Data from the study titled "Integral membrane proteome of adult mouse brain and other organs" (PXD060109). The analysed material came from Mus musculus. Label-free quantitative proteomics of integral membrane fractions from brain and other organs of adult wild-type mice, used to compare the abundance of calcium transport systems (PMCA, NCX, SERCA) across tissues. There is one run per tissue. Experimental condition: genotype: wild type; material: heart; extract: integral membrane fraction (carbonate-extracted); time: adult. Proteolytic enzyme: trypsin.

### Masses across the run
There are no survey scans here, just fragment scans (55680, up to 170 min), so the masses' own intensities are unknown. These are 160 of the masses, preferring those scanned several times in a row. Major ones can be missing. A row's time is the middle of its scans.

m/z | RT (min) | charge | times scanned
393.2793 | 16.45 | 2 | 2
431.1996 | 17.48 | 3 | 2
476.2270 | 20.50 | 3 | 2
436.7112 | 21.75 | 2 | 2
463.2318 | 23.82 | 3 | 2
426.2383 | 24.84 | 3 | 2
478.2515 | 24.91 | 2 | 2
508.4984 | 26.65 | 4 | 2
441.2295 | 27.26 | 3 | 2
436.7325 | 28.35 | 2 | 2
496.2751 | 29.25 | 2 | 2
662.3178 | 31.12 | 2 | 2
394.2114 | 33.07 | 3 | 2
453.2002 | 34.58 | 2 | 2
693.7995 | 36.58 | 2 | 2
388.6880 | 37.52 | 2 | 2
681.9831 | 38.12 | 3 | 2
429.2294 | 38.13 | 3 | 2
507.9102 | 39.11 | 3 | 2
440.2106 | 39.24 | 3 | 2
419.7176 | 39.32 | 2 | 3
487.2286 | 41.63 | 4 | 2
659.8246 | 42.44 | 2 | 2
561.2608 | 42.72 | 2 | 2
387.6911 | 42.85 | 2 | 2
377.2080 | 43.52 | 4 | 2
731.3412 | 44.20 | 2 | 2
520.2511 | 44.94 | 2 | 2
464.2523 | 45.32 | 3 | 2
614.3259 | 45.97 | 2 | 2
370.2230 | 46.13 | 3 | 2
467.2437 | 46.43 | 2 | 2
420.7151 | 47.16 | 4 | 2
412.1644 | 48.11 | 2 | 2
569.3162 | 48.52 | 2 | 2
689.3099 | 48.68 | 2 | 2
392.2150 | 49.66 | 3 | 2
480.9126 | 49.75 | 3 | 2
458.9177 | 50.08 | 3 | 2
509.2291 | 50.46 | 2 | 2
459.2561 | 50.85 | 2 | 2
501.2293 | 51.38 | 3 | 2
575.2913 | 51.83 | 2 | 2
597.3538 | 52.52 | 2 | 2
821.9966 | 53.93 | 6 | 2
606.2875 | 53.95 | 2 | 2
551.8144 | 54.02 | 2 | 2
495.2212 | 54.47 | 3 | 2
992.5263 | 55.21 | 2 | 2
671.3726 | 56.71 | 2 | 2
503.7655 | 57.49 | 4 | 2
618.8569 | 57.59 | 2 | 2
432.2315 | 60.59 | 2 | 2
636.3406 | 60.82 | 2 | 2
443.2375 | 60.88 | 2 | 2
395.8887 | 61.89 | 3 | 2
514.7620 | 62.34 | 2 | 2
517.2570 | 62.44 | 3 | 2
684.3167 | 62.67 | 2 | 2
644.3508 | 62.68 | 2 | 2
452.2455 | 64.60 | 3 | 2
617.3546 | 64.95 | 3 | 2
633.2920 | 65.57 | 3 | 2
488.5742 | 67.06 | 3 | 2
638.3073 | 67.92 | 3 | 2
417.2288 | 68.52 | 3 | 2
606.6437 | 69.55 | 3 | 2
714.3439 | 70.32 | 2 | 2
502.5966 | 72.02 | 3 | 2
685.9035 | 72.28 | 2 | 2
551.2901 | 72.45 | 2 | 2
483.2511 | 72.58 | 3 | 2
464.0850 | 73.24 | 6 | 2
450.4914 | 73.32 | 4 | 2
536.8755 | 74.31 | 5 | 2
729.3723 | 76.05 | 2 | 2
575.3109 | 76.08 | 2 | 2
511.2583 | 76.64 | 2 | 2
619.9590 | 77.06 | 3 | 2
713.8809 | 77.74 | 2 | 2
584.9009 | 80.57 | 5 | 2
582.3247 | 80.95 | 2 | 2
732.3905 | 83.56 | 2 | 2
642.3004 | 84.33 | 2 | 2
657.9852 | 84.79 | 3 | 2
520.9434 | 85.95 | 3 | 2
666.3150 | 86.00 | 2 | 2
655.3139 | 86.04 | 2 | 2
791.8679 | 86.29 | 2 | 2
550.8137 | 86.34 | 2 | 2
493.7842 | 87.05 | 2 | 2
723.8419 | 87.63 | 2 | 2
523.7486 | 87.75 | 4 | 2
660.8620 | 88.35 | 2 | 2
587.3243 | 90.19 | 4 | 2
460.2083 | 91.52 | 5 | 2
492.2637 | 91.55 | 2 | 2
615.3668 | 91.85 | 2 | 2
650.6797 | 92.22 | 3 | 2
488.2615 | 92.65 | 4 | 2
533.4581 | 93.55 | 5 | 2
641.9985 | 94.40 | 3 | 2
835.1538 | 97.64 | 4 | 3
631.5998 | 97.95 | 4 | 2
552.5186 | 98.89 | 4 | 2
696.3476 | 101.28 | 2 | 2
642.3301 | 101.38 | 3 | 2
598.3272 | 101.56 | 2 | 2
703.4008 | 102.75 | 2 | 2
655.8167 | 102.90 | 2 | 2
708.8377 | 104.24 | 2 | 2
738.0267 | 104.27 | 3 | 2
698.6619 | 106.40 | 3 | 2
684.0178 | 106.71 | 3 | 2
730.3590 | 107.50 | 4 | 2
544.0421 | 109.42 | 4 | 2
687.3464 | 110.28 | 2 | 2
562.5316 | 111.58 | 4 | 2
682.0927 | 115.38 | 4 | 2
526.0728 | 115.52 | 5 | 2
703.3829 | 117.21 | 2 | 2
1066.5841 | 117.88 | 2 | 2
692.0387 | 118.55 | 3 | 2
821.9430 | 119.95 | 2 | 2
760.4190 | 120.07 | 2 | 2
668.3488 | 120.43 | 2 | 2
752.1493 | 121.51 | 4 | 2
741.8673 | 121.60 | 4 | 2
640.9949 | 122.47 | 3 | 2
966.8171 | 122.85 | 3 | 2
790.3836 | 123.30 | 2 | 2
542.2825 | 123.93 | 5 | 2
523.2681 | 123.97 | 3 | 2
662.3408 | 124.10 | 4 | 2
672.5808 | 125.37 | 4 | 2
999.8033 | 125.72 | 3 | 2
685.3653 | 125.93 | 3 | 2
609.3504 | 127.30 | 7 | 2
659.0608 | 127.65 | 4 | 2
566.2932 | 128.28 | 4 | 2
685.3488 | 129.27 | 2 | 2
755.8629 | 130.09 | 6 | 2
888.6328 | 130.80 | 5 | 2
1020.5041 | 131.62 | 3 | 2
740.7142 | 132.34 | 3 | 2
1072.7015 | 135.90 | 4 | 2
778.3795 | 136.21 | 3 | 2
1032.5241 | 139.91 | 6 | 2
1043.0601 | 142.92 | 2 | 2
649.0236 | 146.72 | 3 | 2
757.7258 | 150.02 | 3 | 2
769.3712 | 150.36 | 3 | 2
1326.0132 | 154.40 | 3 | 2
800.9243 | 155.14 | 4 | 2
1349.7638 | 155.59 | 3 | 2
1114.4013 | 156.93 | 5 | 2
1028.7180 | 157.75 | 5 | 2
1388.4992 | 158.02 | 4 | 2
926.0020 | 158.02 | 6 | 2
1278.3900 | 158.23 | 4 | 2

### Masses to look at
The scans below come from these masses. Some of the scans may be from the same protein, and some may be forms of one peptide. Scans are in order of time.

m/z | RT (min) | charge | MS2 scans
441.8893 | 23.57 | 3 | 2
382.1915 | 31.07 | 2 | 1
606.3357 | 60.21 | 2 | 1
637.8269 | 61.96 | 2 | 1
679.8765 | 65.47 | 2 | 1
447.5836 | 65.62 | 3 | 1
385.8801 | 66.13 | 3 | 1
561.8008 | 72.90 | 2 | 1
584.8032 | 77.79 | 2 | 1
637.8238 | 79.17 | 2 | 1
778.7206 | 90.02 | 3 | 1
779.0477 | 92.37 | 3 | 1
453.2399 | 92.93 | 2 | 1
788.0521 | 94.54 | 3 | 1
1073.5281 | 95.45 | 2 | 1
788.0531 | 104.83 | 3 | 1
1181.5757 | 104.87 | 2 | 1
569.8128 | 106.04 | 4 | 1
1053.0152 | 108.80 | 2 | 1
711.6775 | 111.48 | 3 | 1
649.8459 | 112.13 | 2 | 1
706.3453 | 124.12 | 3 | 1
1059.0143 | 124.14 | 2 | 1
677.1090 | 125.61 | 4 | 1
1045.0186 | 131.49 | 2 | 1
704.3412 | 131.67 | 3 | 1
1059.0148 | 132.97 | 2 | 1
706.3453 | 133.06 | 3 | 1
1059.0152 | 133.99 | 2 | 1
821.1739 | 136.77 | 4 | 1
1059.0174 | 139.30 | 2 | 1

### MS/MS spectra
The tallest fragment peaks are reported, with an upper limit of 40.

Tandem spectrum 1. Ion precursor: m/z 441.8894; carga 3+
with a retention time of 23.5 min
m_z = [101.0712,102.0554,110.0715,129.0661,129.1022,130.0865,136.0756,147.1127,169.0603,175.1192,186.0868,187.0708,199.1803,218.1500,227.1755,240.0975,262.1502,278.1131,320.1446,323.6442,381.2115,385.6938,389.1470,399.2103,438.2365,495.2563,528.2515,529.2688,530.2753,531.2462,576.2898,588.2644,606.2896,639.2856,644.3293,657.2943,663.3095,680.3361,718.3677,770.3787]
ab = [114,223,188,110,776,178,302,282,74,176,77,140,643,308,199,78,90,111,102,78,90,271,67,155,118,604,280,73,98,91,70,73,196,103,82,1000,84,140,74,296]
Best candidate: LKESGEGQGGYAK
Probability: 99%
Annotated peaks:
129.10: y1-H2O
495.26: y5
218.15: y2
136.08: imm. Y
147.11: y1
102.06: imm. E
606.29: y6-NH3
130.09: y1-NH3
680.34: y7
438.24: y4
101.07: imm. Q
278.11: internal-GGY
381.21: y3
663.31: y7-NH3
644.33: b6

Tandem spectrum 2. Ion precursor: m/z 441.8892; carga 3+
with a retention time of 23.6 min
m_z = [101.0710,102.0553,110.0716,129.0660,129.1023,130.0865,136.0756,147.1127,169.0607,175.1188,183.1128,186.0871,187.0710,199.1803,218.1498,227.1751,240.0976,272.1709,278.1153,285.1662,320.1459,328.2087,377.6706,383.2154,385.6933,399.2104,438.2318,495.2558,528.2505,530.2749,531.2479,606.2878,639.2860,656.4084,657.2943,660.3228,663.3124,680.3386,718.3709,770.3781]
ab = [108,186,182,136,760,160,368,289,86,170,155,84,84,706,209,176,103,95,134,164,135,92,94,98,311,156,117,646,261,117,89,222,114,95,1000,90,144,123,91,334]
The same precursor as scan 1 and at about the same time. Recurring here: scan 1's y1, y2, y4, y5 and y7.
Best candidate: LKESGEGQGGYAK
Probability: 90%
Annotated peaks:
129.10: y1-H2O
495.26: y5
136.08: imm. Y
147.11: y1
606.29: y6-NH3
218.15: y2
102.06: imm. E
130.09: y1-NH3
663.31: y7-NH3
278.12: internal-GGY
680.34: y7
438.23: y4
101.07: imm. Q

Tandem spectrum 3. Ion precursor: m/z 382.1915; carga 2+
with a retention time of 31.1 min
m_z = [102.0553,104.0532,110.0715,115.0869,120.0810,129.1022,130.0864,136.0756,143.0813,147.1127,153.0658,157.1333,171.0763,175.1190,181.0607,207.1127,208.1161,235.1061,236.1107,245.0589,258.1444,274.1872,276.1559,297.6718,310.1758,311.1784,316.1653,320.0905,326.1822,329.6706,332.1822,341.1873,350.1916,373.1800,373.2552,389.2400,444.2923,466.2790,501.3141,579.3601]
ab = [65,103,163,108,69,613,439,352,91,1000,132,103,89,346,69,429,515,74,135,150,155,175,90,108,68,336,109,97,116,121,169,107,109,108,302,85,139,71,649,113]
Best candidate: (+27.99)-SM(+15.99)GAVVR
Probability: 85%
Annotated peaks:
501.31: y5
175.12: y1
373.26: y3
274.19: y2
245.06: b2-H2O
444.29: y4
350.19: precursor-CH4SO²⁺
316.17: y6-NH3²⁺
104.05: imm. M
320.09: b3

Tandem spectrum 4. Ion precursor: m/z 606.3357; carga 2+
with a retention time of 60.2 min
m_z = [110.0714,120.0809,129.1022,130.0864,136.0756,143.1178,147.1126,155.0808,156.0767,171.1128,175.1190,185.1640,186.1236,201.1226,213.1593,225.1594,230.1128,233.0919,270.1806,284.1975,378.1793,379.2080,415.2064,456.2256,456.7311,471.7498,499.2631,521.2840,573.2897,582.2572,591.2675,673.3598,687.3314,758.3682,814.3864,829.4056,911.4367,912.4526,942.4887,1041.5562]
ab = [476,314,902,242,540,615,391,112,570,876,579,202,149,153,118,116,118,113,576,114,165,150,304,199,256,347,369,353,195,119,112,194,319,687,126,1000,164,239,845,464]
Best candidate: AVVLAANH(+57.02)FGR
Probability: 90%
Annotated peaks:
829.41: y7
171.11: b2
942.49: y8
758.37: y6
143.12: a2
175.12: y1
270.18: b3
110.07: imm. H
1041.56: y9
521.28: y9²⁺
471.75: y8²⁺
687.33: y5
120.08: imm. F
415.21: y7²⁺
185.16: internal-VL-CO
573.29: y4
379.21: y3
213.16: internal-VL
284.20: internal-VLA

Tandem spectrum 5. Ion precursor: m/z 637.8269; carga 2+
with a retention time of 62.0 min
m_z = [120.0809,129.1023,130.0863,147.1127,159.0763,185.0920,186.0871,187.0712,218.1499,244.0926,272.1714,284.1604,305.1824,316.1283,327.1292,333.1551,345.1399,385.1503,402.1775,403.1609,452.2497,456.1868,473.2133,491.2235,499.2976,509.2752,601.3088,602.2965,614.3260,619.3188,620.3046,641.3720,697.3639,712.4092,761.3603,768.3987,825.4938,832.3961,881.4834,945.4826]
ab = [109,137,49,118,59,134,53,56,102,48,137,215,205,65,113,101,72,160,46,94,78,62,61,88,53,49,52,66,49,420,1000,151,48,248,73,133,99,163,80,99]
Best candidate: no confident match

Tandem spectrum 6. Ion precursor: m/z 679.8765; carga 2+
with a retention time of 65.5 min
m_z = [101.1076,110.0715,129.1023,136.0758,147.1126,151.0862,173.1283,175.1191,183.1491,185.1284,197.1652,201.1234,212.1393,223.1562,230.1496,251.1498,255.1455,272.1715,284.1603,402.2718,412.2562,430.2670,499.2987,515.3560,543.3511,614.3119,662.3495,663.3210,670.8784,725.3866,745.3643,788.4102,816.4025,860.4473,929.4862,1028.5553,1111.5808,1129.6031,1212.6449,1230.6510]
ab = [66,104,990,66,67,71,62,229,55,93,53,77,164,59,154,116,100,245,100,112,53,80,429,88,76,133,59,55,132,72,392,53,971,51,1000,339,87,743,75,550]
Best candidate: KTTVLAMDQVPR
Probability: 99%
Annotated peaks:
929.49: y8
816.40: y7
1129.60: y10
1230.65: y11
499.30: y4
745.36: y6
1028.56: y9
272.17: y2
175.12: y1
212.14: b2-H2O
230.15: b2
402.27: a4
255.15: y2-NH3
185.13: internal-LA
515.36: a5
430.27: b4
201.12: internal-TV
543.35: b5
1212.64: y11-H2O
101.11: a1
173.13: internal-TV-CO
412.26: b4-H2O
860.45: b8

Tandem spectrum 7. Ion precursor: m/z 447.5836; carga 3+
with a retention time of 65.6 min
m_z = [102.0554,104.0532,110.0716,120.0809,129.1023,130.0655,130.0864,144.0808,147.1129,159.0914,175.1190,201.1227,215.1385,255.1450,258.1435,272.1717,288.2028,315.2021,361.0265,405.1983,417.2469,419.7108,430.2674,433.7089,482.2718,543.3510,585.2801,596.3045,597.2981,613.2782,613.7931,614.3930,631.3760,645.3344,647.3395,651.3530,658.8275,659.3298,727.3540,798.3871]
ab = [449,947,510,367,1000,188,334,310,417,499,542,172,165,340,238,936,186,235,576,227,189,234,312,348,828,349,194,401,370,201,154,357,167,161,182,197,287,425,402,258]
Against scan 6, the neutral mass is about 18.01 Da lighter. Shared peaks include scan 6's b4, b5, y1 and y2. Moved by the same mass: that scan's y6 to 727.35, y7 to 798.39.
Best candidate: KTTVLAMD(-18.01)QVPR
Probability: 90%
Annotated peaks:
104.05: imm. M
272.17: y2
482.27: y4-NH3
175.12: y1
727.35: y6
596.30: y5
614.39: b6
543.35: b5
255.15: y2-NH3
430.27: b4
798.39: y7

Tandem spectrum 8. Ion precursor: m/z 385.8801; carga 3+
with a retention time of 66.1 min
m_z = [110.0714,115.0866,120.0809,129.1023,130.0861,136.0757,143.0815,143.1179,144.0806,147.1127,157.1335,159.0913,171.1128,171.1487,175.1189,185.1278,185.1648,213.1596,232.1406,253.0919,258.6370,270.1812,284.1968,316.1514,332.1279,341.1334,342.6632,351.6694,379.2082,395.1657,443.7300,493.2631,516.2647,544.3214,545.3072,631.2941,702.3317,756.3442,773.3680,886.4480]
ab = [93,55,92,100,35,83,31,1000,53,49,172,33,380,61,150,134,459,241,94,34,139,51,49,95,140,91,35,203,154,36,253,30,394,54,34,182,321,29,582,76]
Relative to scan 4, the neutral mass is about 56.04 Da lighter. Shared peaks include that scan's b2, b3, y1 and y3. Moved by the same mass, divided by the ion's charge: scan 4's y5 to 631.29, y6 to 702.33, y7 to 773.37, y8 to 886.45, y8²⁺ to 443.73.
Best candidate: AVVLAAN(+0.98)HFGR
Probability: 99%
Annotated peaks:
143.12: a2
773.37: y7
185.16: internal-VL-CO
516.26: y4
171.11: b2
702.33: y6
443.73: y8²⁺
213.16: internal-VL
351.67: y6²⁺
631.29: y5
157.13: internal-LA-CO
379.21: y3
175.12: y1
258.64: y4²⁺
185.13: internal-LA
316.15: y5²⁺
232.14: y2
110.07: imm. H
120.08: imm. F
886.45: y8
115.09: internal-AA-CO
270.18: b3
284.20: internal-VLA
395.17: internal-AAN(+0.98)H
253.09: internal-N(+0.98)H
143.08: internal-AA
493.26: y9²⁺
756.34: y7-NH3

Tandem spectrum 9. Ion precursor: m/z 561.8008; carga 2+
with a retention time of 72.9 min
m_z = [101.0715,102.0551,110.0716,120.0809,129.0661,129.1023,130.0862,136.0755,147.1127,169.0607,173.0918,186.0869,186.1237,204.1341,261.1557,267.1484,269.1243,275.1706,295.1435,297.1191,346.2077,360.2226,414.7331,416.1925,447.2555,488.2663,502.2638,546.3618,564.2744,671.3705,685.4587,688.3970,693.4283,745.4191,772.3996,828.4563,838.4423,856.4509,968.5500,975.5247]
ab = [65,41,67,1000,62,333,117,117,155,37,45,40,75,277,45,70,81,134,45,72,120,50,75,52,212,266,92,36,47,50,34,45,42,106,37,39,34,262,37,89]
Best candidate: FFT(-18.01)GQITAAGK
Probability: 90%
Annotated peaks:
120.08: imm. F
129.10: y1-H2O
204.13: y2
488.27: y10²⁺
447.26: y5
147.11: y1
275.17: y3
346.21: y4
130.09: y1-NH3
745.42: y8
975.52: y10
269.12: internal-T(-18.01)GQ
186.12: y2-H2O
414.73: y9²⁺
267.15: a2
101.07: imm. Q
129.07: internal-AG
416.19: internal-FT(-18.01)GQ
671.37: y7-NH3
173.09: internal-TA
295.14: b2
688.40: y7
186.09: internal-GQ
828.46: y9

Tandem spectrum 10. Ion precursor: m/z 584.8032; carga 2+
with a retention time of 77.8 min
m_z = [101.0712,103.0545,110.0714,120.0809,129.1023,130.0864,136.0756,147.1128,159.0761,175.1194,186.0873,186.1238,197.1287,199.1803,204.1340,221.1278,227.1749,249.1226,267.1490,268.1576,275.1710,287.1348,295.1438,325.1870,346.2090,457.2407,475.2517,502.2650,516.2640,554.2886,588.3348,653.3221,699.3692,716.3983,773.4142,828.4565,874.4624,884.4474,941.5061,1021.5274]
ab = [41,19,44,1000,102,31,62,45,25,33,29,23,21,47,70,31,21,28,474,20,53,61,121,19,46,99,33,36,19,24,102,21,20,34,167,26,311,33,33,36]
Against scan 9, the neutral mass is about 46.00 Da heavier. Recurring here: scan 9's b2, y1, y2, y3 and y4. Moved by the same mass: that scan's y9 to 874.46, y10 to 1021.53.
Best candidate: FFTGQIT(+27.99)AAGK
Probability: 90%
Annotated peaks:
120.08: imm. F
267.15: a2
874.46: y9
773.41: y8
295.14: b2
129.10: y1-H2O
588.33: y6
457.24: y5-H2O
204.13: y2
287.13: internal-TGQ
275.17: y3
346.21: y4
147.11: y1
101.07: imm. Q
502.27: y10-H2O²⁺
1021.53: y10
716.40: y7
475.25: y5
221.13: internal-FT-CO
130.09: y1-NH3
186.09: internal-GQ
249.12: internal-FT
159.08: internal-TG
186.12: y2-H2O
699.37: y7-NH3

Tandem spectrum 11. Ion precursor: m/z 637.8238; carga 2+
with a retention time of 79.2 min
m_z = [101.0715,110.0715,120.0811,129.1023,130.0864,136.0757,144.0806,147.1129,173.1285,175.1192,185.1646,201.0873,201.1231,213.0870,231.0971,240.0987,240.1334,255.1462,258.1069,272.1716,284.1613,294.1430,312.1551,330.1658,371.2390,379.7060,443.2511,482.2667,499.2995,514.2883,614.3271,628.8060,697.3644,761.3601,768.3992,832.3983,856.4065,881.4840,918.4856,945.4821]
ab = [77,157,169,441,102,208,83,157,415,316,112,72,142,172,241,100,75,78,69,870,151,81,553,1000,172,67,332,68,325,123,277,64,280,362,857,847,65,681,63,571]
Against scan 6, the neutral mass is about 84.11 Da lighter. Shared peaks include that scan's y1, y2 and y4.
Best candidate: (+27.99)-TTVLAM(+15.99)DQVPR
Probability: 85%
Annotated peaks:
330.17: b3
272.17: y2
768.40: y7-CH4SO
832.40: y7
881.48: y8-CH4SO
945.48: y8
312.16: b3-H2O
173.13: internal-TV-CO
761.36: y6
443.25: b4
499.30: y4
175.12: y1
697.36: y6-CH4SO
614.33: y5
231.10: b2
371.24: y3
213.09: b2-H2O
201.12: internal-TV
514.29: b5
255.15: y2-NH3
101.07: imm. Q
482.27: y4-NH3

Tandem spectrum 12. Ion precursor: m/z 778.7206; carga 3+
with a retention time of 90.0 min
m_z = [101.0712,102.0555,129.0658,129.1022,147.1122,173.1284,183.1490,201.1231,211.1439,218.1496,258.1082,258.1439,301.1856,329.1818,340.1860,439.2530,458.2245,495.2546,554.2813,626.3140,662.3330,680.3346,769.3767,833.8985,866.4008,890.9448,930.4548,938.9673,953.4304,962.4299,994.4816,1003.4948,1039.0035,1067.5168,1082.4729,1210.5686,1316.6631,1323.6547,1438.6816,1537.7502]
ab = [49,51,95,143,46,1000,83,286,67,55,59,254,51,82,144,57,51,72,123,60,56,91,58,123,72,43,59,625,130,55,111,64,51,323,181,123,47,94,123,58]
Relative to scan 1, the neutral mass is about 1010.49 Da heavier. The peaks in common include that scan's y1, y2, y5 and y7.
Best candidate: SLGAEPLEVDLKESGEGQGGYAK
Probability: 99%
Annotated peaks:
173.13: a2
938.97: y18²⁺
1067.52: y21²⁺
201.12: b2
258.14: b3
1082.47: y11
340.19: internal-EPL
129.10: y1-H2O
953.43: y10
1210.57: y12
554.28: internal-PLEVD
833.90: y16²⁺
1438.68: y14
994.48: y19-H2O²⁺
129.07: internal-GA
1323.65: y13
680.33: y7
183.15: internal-PL-CO
329.18: b4
866.40: y9
495.25: y5
211.14: internal-PL
1003.49: y19²⁺
930.45: y18-NH3²⁺
258.11: internal-GAE
1537.75: y15
769.38: y15²⁺
439.25: internal-PLEV
662.33: y13²⁺
218.15: y2
301.19: a4
1039.00: y20²⁺
458.22: b5
102.06: imm. E
101.07: imm. Q
147.11: y1

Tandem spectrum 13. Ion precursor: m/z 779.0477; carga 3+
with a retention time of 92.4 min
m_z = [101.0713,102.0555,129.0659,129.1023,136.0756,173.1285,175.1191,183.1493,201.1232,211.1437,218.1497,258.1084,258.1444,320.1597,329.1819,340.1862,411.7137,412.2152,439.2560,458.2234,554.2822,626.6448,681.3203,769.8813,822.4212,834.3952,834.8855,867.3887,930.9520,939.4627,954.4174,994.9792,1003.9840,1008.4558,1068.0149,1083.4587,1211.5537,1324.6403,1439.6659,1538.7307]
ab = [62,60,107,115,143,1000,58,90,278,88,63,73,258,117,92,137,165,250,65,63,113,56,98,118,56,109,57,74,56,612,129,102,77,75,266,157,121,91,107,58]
Compared with scan 12, the neutral mass is about 0.98 Da heavier. The peaks in common include that scan's b2, b3, b4, b5 and y2. Moved by the same mass: scan 12's y7 to 681.32, y9 to 867.39, y10 to 954.42, y11 to 1083.46, y12 to 1211.55.
Best candidate: SLGAEPLEVDLKESGEGQ(+0.98)GGYAK
Probability: 90%
Annotated peaks:
173.13: a2
939.46: y18²⁺
201.12: b2
1068.01: y21²⁺
258.14: b3
1083.46: y11
136.08: imm. Y
340.19: internal-EPL
954.42: y10
1211.55: y12
129.10: y1-H2O
554.28: internal-PLEVD
834.40: y16²⁺
1439.67: y14
129.07: internal-GA
994.98: y19-H2O²⁺
681.32: y7
329.18: b4
1324.64: y13
183.15: internal-PL-CO
211.14: internal-PL
1003.98: y19²⁺
867.39: y9
258.11: internal-GAE
439.26: internal-PLEV
458.22: b5
218.15: y2
101.07: internal-GA-CO
102.06: imm. E
1538.73: y15
930.95: y18-NH3²⁺

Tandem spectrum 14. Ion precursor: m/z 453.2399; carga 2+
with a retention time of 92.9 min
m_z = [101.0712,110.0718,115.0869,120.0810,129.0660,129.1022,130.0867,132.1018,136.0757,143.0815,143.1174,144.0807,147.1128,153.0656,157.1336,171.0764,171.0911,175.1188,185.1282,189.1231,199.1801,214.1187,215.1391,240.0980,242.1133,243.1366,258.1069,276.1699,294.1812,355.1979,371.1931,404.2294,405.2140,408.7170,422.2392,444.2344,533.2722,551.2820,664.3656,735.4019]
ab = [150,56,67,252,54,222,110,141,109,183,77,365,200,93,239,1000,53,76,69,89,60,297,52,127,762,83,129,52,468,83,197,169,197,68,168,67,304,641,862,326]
Best candidate: (+27.99)-AAALEQFK
Probability: 90%
Annotated peaks:
171.08: b2
664.37: y5
242.11: b3
551.28: y4
294.18: y2
735.40: y6
533.27: y4-H2O
214.12: a3
120.08: imm. F
157.13: internal-AL-CO
129.10: y1-H2O
147.11: y1
405.21: y3-NH3
371.19: internal-LEQ
143.08: a2
404.23: y3-H2O
422.24: y3
101.07: imm. Q
258.11: internal-EQ
240.10: internal-EQ-H2O
130.09: y1-NH3
153.07: b2-H2O
355.20: b4
185.13: internal-AL
444.23: precursor-H2O²⁺
276.17: y2-H2O

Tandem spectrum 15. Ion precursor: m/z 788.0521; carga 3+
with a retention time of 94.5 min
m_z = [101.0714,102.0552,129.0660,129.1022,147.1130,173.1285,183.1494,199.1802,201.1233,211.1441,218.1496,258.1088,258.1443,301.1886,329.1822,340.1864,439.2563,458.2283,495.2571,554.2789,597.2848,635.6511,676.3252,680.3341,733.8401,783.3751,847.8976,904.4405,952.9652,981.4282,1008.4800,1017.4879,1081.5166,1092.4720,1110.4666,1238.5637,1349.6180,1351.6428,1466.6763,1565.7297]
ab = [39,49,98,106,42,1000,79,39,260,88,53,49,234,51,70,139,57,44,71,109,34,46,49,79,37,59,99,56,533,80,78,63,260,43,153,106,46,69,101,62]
Relative to scan 12, this peptide measures about 27.99 Da heavier. Recurring here: scan 12's b2, b3, b4, b5, y1, y2, y5 and y7. Shifted by that mass, divided by the ion's charge: that scan's y10 to 981.43, y11 to 1110.47, y12 to 1238.56, y13 to 1351.64, y13²⁺ to 676.33.
Best candidate: SLGAEPLEVDLKES(+27.99)GEGQGGYAK
Probability: 85%
Annotated peaks:
173.13: a2
952.97: y18²⁺
1081.52: y21²⁺
201.12: b2
258.14: b3
1110.47: y11
340.19: internal-EPL
554.28: internal-PLEVD
129.10: y1-H2O
1238.56: y12
1466.68: y14
847.90: y16²⁺
129.07: internal-GA
211.14: internal-PL
981.43: y10
680.33: y7
183.15: internal-PL-CO
1008.48: y19-H2O²⁺
495.26: y5
329.18: b4
1351.64: y13
1017.49: y19²⁺
1565.73: y15
783.38: y15²⁺
439.26: internal-PLEV
904.44: y17²⁺
218.15: y2
301.19: a4
676.33: y13²⁺
258.11: internal-GAE
102.06: imm. E
458.23: b5
147.11: y1
101.07: imm. Q
733.84: y14²⁺

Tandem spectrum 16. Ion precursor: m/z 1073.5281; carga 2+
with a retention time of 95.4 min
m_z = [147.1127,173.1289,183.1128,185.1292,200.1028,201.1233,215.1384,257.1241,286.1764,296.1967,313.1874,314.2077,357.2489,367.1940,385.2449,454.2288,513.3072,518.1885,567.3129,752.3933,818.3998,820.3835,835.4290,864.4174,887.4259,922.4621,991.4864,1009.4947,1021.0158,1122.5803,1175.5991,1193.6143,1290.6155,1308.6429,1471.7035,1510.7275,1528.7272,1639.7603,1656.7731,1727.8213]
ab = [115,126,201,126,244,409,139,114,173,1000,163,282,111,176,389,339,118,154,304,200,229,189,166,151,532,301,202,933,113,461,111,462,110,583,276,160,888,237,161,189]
Best candidate: no peptide assigned

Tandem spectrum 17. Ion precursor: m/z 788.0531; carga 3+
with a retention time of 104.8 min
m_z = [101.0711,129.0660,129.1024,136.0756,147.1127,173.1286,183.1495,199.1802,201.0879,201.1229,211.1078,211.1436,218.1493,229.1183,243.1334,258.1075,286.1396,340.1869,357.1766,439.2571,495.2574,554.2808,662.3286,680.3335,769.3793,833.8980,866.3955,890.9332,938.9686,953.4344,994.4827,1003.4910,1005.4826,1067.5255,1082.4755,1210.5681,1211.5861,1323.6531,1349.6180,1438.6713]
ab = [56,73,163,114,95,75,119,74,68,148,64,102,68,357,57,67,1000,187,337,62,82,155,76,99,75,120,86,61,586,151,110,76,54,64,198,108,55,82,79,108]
Same precursor as scan 15, but 10 min later. A modification may sit on another residue here, which would move the fragments between the two sites. Shared peaks include that scan's y1, y2, y5 and y7.
Best candidate: (+27.99)-SLGAEPLEVDLKESGEGQGGYAK
Probability: 70%
Also possible: S(+27.99)LGAEPLEVDLKESGEGQGGYAK (20%)
Too few site-determining ions to place the modification firmly.
Annotated peaks under the best match:
286.14: b3
938.97: y18²⁺
229.12: b2
357.18: b4
1082.48: y11
340.19: internal-EPL
129.10: y1-H2O
554.28: internal-PLEVD
953.43: y10
201.12: a2
833.90: y16²⁺
183.15: internal-PL-CO
136.08: imm. Y
994.48: y19-H2O²⁺
1210.57: y12
1438.67: y14
211.14: internal-PL
680.33: y7
147.11: y1
866.40: y9
1323.65: y13
495.26: y5
1003.49: y19²⁺
662.33: y13²⁺
769.38: y15²⁺
129.07: internal-GA
201.09: internal-AE
218.15: y2
258.11: internal-GAE
211.11: b2-H2O
1067.53: y21²⁺
439.26: internal-PLEV
243.13: internal-LE
101.07: imm. Q

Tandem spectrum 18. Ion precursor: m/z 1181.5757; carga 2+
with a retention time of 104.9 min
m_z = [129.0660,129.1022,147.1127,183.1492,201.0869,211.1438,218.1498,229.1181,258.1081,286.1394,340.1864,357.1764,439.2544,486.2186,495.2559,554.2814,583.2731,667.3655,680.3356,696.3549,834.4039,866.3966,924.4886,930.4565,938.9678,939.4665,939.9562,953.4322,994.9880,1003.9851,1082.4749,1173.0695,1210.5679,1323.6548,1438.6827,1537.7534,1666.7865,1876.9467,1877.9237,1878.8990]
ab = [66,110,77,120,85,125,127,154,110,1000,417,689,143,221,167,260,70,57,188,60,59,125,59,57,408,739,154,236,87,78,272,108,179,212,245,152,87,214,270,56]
The same neutral mass as scan 15, in a different charge state, but 10 min later. A modification may sit on another residue here, which would move the fragments between the two sites. Recurring here: that scan's y1, y2, y5 and y7.
Best candidate: (+27.99)-SLGAEPLEVDLKESGEGQGGYAK
Probability: 80%
Also possible: S(+27.99)LGAEPLEVDLKESGEGQGGYAK (10%)
Too few site-determining ions to place the modification firmly.
Annotated peaks under the best match:
286.14: b3
939.47: y18²⁺ 13C
357.18: b4
340.19: internal-EPL
938.97: y18²⁺
1082.47: y11
554.28: internal-PLEVD
1438.68: y14
953.43: y10
486.22: b5
1323.65: y13
680.34: y7
1210.57: y12
495.26: y5
229.12: b2
1537.75: y15
439.25: internal-PLEV
218.15: y2
211.14: internal-PL
866.40: y9
183.15: internal-PL-CO
129.10: y1-H2O
258.11: internal-GAE
1173.07: precursor-NH3²⁺
1666.79: y16
201.09: internal-AE
147.11: y1
583.27: b6
129.07: internal-GA
696.35: b7
930.46: y18-NH3²⁺
667.37: internal-PLEVDL

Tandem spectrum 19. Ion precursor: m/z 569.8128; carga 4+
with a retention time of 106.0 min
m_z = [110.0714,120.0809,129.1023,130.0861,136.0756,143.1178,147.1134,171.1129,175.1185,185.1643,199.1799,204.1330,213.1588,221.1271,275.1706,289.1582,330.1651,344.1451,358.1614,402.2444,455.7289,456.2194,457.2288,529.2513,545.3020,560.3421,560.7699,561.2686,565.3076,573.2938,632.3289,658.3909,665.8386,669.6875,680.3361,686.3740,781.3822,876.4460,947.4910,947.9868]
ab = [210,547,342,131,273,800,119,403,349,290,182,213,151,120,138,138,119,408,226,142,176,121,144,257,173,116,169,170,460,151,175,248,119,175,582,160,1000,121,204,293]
Compared with scan 10, this peptide measures about 1107.63 Da heavier. Shared peaks include scan 10's y1, y2 and y3.
Best candidate: AVVLAANHFGRFFTGQITAAGK
Probability: 90%
Annotated peaks:
143.12: a2
120.08: imm. F
565.31: precursor-H2O⁴⁺
171.11: b2
129.10: y1-H2O
947.99: y18²⁺ 13C
204.13: y2
110.07: imm. H
947.49: y18²⁺
669.69: y19³⁺
275.17: y3
130.09: y1-NH3
876.45: y16²⁺
147.11: y1
560.34: y6

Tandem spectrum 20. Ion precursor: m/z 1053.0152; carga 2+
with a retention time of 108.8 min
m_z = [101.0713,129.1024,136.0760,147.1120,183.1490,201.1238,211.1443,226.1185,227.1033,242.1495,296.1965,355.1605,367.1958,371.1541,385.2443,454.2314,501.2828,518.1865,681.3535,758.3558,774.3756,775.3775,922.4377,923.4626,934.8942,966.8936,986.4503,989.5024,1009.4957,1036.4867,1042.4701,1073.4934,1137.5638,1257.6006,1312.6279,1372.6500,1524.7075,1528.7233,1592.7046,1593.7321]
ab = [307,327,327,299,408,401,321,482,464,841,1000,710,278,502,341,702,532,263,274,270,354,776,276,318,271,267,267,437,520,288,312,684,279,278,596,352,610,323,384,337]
Best candidate: VTIAQGYDALSSM(+15.99)ANISGYK
Probability: 99%
Annotated peaks:
296.20: b3-H2O
454.23: y4
1073.49: y10
1009.50: y10-CH4SO
201.12: b2
1592.70: y15
1372.65: y13
385.24: b4
129.10: y1-H2O
136.08: imm. Y
1528.72: y15-CH4SO
101.07: imm. Q
147.11: y1
1257.60: y12
367.20: y3
681.35: y6
986.45: y9

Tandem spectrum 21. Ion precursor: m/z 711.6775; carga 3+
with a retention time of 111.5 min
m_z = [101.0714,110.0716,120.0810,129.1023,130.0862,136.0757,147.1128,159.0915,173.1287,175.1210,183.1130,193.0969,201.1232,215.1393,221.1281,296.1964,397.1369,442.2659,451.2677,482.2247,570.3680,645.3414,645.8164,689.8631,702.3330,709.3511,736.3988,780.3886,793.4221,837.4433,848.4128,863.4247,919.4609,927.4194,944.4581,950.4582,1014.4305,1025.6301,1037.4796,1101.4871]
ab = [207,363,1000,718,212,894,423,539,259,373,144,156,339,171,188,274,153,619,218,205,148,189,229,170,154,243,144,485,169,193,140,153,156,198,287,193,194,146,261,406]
Best candidate: VTIAQGYDALSSM(+15.99)ANIS(+27.99)GYK
Probability: 40%
Annotated peaks:
136.08: imm. Y
129.10: y1-H2O
780.39: y7
147.11: y1
1101.49: y10
201.12: b2
296.20: b3-H2O
173.13: a2
709.35: y6
130.09: y1-NH3
101.07: imm. Q
482.22: y4
927.42: y8
950.46: y9-CH4SO
863.42: y8-CH4SO
183.11: b2-H2O
848.41: b8

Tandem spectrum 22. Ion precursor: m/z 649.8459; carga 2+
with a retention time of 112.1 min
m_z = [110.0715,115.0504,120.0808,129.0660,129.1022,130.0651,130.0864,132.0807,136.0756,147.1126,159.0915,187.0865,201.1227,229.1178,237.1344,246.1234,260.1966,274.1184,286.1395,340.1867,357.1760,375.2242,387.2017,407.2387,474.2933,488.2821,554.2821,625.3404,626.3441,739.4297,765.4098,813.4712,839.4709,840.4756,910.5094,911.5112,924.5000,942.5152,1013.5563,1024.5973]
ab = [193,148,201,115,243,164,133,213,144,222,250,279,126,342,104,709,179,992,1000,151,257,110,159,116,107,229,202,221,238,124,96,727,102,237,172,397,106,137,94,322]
Best candidate: (+27.99)-SLGAEPLEVDLK
Probability: 75%
Also possible: S(+27.99)LGAEPLEVDLK (15%)
Too few site-determining ions to place the modification firmly.
Annotated peaks under the best match:
286.14: b3
813.47: y7
229.12: b2
357.18: b4
129.10: y1-H2O
147.11: y1
554.28: internal-PLEVD
260.20: y2
340.19: internal-EPL
942.52: y8
130.09: y1-NH3
201.12: a2
407.24: y7²⁺
375.22: y3
474.29: y4
924.50: y8-H2O
1013.56: y9

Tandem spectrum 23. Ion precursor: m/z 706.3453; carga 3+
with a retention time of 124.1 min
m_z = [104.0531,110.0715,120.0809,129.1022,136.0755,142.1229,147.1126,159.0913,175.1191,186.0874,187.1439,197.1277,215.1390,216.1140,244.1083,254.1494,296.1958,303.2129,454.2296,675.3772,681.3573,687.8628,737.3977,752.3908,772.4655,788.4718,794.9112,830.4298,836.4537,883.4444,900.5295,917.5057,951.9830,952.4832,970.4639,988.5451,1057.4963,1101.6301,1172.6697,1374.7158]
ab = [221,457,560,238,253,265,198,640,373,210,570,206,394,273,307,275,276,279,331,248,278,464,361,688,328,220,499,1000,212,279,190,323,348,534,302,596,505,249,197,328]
Best candidate: unknown

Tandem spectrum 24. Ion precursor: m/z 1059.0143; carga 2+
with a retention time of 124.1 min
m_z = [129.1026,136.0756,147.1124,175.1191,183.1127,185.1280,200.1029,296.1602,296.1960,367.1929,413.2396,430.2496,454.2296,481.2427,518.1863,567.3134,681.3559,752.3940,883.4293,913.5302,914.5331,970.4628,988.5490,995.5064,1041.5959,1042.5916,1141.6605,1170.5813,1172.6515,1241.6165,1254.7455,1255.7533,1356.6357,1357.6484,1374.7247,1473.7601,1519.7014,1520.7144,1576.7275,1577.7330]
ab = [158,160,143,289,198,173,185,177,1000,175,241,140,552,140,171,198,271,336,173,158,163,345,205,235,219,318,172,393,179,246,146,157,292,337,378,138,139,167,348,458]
Best candidate: not identified

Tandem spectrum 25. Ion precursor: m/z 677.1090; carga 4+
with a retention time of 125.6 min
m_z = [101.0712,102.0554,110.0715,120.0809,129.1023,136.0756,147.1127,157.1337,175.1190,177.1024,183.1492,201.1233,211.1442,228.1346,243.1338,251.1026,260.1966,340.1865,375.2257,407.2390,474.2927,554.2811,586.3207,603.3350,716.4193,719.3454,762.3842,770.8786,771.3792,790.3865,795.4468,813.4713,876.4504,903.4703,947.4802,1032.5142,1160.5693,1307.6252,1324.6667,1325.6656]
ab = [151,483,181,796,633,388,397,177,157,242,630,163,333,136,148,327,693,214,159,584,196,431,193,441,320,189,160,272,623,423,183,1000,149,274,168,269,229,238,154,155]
Best candidate: GFDTRAAALEQFKSLGAEPLEVDLK
Probability: 99%
Annotated peaks:
813.47: y7
120.08: imm. F
260.20: y2
129.10: y1-H2O
183.15: internal-PL-CO
407.24: y7²⁺
102.06: imm. E
603.34: y5
554.28: internal-PLEVD
790.39: b8
147.11: y1
211.14: internal-PL
716.42: y6
903.47: b9
1032.51: b10
177.10: a2
1160.57: b11
340.19: internal-EPL
474.29: y4
719.35: b7
201.12: internal-SL
762.38: a8
375.23: y3
101.07: imm. Q
243.13: internal-LE

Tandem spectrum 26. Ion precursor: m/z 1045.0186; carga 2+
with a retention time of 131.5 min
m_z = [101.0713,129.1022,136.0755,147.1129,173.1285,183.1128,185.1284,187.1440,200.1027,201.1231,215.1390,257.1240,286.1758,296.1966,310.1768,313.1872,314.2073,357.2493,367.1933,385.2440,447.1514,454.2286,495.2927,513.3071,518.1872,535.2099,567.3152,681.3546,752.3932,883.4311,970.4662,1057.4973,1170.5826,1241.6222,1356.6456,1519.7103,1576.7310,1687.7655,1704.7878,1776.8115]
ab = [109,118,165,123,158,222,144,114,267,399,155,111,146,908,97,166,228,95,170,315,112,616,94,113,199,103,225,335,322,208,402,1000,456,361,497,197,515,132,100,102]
Against scan 20, the neutral mass is about 15.99 Da lighter. The peaks in common include that scan's b2, b4, y1, y3, y4 and y6. Shifted by that mass: that scan's y9 to 970.47, y10 to 1057.50, y12 to 1241.62, y13 to 1356.65, y15 to 1576.73.
Best candidate: VTIAQGYDALSSMANISGYK
Probability: 99%
Annotated peaks:
1057.50: y10
296.20: b3-H2O
454.23: y4
1576.73: y15
1356.65: y13
1170.58: y11
970.47: y9
201.12: b2
1241.62: y12
681.35: y6
752.39: y7
385.24: b4
200.10: internal-AQ
314.21: b3
567.32: y5
183.11: b2-H2O
883.43: y8
1519.71: y14
367.19: y3
313.19: internal-IAQ
136.08: imm. Y
173.13: a2
215.14: internal-TI
286.18: internal-TIA
185.13: internal-IA
1687.77: y16-NH3
147.11: y1
129.10: y1-H2O
187.14: internal-TI-CO
513.31: b5
257.12: internal-AQG
101.07: imm. Q
1704.79: y16
310.18: y2
357.25: a4
495.29: b5-H2O

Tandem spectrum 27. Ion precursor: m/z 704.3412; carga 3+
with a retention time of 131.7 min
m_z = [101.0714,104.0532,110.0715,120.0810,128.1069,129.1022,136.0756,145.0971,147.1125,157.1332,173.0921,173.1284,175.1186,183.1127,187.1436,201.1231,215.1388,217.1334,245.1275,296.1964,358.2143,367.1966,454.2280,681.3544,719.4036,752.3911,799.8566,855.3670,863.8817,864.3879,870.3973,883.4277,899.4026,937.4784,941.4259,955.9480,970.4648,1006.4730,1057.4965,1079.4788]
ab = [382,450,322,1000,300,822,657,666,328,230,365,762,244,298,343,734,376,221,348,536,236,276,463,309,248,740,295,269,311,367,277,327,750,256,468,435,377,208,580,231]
Against scan 26, the neutral mass is about 21.98 Da heavier. The peaks in common include that scan's y1, y3, y4, y6, y7, y8, y9 and y10.
Best candidate: VTIAQGYDALSSMANISGYK + a sodium ion in place of a proton (+21.982 Da) (site open)
Probability: 90%
Annotated peaks:
129.10: y1-H2O
173.13: a2
899.40: y17²⁺
752.39: y7
201.12: b2
136.08: imm. Y
1057.50: y10
296.20: b3-H2O
941.43: b9
454.23: y4
104.05: imm. M
955.95: y18²⁺
101.07: imm. Q
970.46: y9
215.14: internal-TI
864.39: y16²⁺ 13C
187.14: internal-TI-CO
147.11: y1
883.43: y8
863.88: y16²⁺
681.35: y6
183.11: b2-H2O
799.86: y15²⁺
870.40: b8
367.20: y3
855.37: y16-NH3²⁺
1006.47: y19²⁺

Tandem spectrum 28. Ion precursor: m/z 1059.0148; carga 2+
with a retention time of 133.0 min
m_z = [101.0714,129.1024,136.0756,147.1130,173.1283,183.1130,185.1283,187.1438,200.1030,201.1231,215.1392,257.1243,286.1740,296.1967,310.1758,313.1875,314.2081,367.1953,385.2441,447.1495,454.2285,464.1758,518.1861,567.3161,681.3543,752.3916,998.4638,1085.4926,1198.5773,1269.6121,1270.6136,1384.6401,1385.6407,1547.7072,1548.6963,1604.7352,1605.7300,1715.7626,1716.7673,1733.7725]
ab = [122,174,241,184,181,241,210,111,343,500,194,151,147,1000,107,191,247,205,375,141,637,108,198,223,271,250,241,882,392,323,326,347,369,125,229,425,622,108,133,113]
Compared with scan 26, the neutral mass is about 27.99 Da heavier. Shared peaks include scan 26's b4, y1, y2, y3, y4, y5, y6 and y7. Shifted by that mass: that scan's y9 to 998.46, y10 to 1085.49, y11 to 1198.58, y12 to 1269.61, y13 to 1384.64.
Best candidate: VTIAQGYDALSS(+27.99)MANISGYK
Probability: 85%
Annotated peaks:
296.20: b3-H2O
1085.49: y10
454.23: y4
1605.73: y15 13C
201.12: b2
1604.74: y15
1198.58: y11
385.24: b4
1385.64: y13 13C
1384.64: y13
200.10: internal-AQ
1270.61: y12 13C
1269.61: y12
681.35: y6
752.39: y7
314.21: b3
998.46: y9
183.11: b2-H2O
136.08: imm. Y
567.32: y5
185.13: internal-IA
367.20: y3
215.14: internal-TI
313.19: internal-IAQ
147.11: y1
173.13: a2
129.10: y1-H2O
257.12: internal-AQG
286.17: internal-TIA
1716.77: y16-NH3 13C
1547.71: y14
101.07: imm. Q
187.14: internal-TI-CO
1715.76: y16-NH3
464.18: internal-QGYD
310.18: y2

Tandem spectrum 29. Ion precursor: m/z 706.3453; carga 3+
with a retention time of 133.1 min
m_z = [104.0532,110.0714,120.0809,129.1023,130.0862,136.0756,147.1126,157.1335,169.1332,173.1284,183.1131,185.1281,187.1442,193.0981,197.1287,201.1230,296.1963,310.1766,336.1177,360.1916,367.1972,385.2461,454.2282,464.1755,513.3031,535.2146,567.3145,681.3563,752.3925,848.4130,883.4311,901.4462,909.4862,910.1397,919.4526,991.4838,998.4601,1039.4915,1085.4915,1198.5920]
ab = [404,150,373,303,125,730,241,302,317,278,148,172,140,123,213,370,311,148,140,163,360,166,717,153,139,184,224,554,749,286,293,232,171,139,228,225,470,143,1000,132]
Same neutral mass as scan 28, in a different charge state and at about the same time. Recurring here: that scan's y2, y3, y4, y5, y6, y7, y9 and y10.
Best candidate: VTIAQGYDALSS(+27.99)MANISGYK
Probability: 90%
Annotated peaks:
1085.49: y10
752.39: y7
136.08: imm. Y
454.23: y4
681.36: y6
998.46: y9
104.05: imm. M
201.12: b2
367.20: y3
296.20: b3-H2O
129.10: y1-H2O
157.13: internal-IA-CO
883.43: y8
848.41: b8
173.13: a2
147.11: y1
901.45: b9-H2O
919.45: b9
567.31: y5
185.13: internal-IA
385.25: b4
464.18: internal-QGYD
310.18: y2
183.11: b2-H2O
336.12: internal-GYD
513.30: b5
130.09: y1-NH3

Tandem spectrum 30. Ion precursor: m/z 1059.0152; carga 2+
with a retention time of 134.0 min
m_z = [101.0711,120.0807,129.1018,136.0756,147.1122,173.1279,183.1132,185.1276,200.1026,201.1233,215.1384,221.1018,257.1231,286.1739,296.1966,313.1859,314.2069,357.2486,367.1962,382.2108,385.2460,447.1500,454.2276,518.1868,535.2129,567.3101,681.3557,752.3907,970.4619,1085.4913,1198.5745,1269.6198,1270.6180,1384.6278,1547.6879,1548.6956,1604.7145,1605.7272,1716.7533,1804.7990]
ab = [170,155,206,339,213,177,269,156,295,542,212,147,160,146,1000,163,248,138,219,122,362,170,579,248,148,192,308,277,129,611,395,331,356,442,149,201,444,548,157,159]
Same precursor as scan 28. A modification may sit on another residue here, which would move the fragments between the two sites. Shared peaks include that scan's y6, y7, y10, y11, y12, y13, y14 and y15.
Best candidate: VTIAQGYDALS(+27.99)SMANISGYK
Probability: 90%
Annotated peaks:
296.20: b3-H2O
1085.49: y10
454.23: y4
1605.73: y15 13C
201.12: b2
1604.71: y15
1384.63: y13
1198.57: y11
385.25: b4
1270.62: y12 13C
136.08: imm. Y
1269.62: y12
681.36: y6
200.10: internal-AQ
752.39: y7
183.11: b2-H2O
314.21: b3
367.20: y3
147.11: y1
215.14: internal-TI
129.10: y1-H2O
1548.70: y14 13C
567.31: y5
173.13: a2
101.07: imm. Q
313.19: internal-IAQ
257.12: internal-AQG
185.13: internal-IA
1547.69: y14
286.17: internal-TIA
357.25: a4
970.46: y9

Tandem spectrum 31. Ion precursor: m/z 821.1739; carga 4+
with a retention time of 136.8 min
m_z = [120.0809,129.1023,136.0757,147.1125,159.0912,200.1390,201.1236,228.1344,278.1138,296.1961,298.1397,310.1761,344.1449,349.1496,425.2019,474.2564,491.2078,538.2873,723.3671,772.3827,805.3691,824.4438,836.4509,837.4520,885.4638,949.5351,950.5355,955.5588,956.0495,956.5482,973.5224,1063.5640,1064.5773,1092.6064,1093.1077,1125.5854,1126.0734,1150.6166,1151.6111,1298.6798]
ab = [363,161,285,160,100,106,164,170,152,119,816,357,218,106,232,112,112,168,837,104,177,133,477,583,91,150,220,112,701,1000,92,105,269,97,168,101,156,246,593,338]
Best candidate: VTIAQGYDALSSMANISGYK(+57.02)AVVLAANHFGR
Probability: 30%
Annotated peaks:
120.08: imm. F
136.08: imm. Y
201.12: b2
296.20: b3-H2O
772.38: y7
1125.59: y21²⁺
885.46: y8

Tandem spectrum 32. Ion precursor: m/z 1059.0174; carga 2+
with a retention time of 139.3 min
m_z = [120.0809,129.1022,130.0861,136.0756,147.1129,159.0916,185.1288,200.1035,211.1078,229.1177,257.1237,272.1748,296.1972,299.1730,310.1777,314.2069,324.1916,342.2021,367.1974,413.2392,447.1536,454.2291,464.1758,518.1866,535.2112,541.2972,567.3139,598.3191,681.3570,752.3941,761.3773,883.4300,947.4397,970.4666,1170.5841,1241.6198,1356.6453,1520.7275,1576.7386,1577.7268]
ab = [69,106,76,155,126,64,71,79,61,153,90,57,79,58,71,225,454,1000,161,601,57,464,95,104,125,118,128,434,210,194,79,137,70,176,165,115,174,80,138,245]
The same precursor as scan 30, but 5 min later. A modification may sit on another residue here, which would move the fragments between the two sites. Recurring here: that scan's y1, y3, y4, y5, y6, y7 and y9.
Best candidate: (+27.99)-VTIAQGYDALSSMANISGYK
Probability: 85%
Annotated peaks:
342.20: b3
413.24: b4
454.23: y4
324.19: b3-H2O
598.32: b6
314.21: a3
681.36: y6
752.39: y7
970.47: y9
1356.65: y13
1170.58: y11
367.20: y3
136.08: imm. Y
229.12: b2
1576.74: y15
883.43: y8
567.31: y5
147.11: y1
541.30: b5
1241.62: y12
129.10: y1-H2O
464.18: internal-QGYD
257.12: internal-AQG
761.38: b7
200.10: internal-AQ
130.09: y1-NH3
185.13: internal-IA
310.18: y2
947.44: b9
211.11: b2-H2O
299.17: internal-ANI

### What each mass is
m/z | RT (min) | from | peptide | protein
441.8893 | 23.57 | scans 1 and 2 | LKESGEGQGGYAK | Nnt
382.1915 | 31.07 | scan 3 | (+27.99)-SM(+15.99)GAVVR | Nnt
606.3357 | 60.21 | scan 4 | AVVLAANH(+57.02)FGR | Nnt
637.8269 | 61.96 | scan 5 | unknown | -
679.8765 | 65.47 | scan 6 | KTTVLAMDQVPR | Nnt
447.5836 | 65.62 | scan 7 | KTTVLAMD(-18.01)QVPR | Nnt
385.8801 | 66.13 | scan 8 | AVVLAAN(+0.98)HFGR | Nnt
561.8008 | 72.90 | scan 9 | FFT(-18.01)GQITAAGK | Nnt
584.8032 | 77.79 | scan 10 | FFTGQIT(+27.99)AAGK | Nnt
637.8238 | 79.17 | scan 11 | (+27.99)-TTVLAM(+15.99)DQVPR | Nnt
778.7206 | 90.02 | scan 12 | SLGAEPLEVDLKESGEGQGGYAK | Nnt
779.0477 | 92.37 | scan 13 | SLGAEPLEVDLKESGEGQ(+0.98)GGYAK | Nnt
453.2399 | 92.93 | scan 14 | (+27.99)-AAALEQFK | Nnt
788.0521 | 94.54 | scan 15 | SLGAEPLEVDLKES(+27.99)GEGQGGYAK | Nnt
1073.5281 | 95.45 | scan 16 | unknown | -
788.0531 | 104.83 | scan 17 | (+27.99)-SLGAEPLEVDLKESGEGQGGYAK (site uncertain) | Nnt
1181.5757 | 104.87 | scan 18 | (+27.99)-SLGAEPLEVDLKESGEGQGGYAK (site uncertain) | Nnt
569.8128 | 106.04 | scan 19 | AVVLAANHFGRFFTGQITAAGK | Nnt
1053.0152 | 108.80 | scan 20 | VTIAQGYDALSSM(+15.99)ANISGYK | Nnt
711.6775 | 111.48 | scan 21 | VTIAQGYDALSSM(+15.99)ANIS(+27.99)GYK (only a guess) | Nnt, if the peptide is right
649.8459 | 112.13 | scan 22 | (+27.99)-SLGAEPLEVDLK (site uncertain) | Nnt
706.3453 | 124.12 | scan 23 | unknown | -
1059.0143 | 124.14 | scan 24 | unknown | -
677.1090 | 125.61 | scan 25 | GFDTRAAALEQFKSLGAEPLEVDLK | Nnt
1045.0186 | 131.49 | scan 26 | VTIAQGYDALSSMANISGYK | Nnt
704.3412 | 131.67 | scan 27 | VTIAQGYDALSSMANISGYK with a sodium ion in place of a proton (+21.982 Da); the site is not settled | Nnt
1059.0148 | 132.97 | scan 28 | VTIAQGYDALSS(+27.99)MANISGYK | Nnt
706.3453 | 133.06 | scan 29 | VTIAQGYDALSS(+27.99)MANISGYK | Nnt
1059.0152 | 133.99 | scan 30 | VTIAQGYDALS(+27.99)SMANISGYK | Nnt
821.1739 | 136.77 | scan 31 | VTIAQGYDALSSMANISGYK(+57.02)AVVLAANHFGR (only a guess) | Nnt, if the peptide is right
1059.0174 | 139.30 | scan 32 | (+27.99)-VTIAQGYDALSSMANISGYK | Nnt

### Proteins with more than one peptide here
- Scans 1, 2, 3, 4, 6, 7, 8, 9, 10, 11, 12, 13, 14, 15, 17, 18, 19, 20, 22, 25, 26, 27, 28, 29, 30 and 32: 12 peptides of NAD(P) transhydrogenase, mitochondrial (Nnt, Q61941). These scans cover residues 171-224 and 248-290 of its 1086 residues. Scans 21 and 31 may belong here too.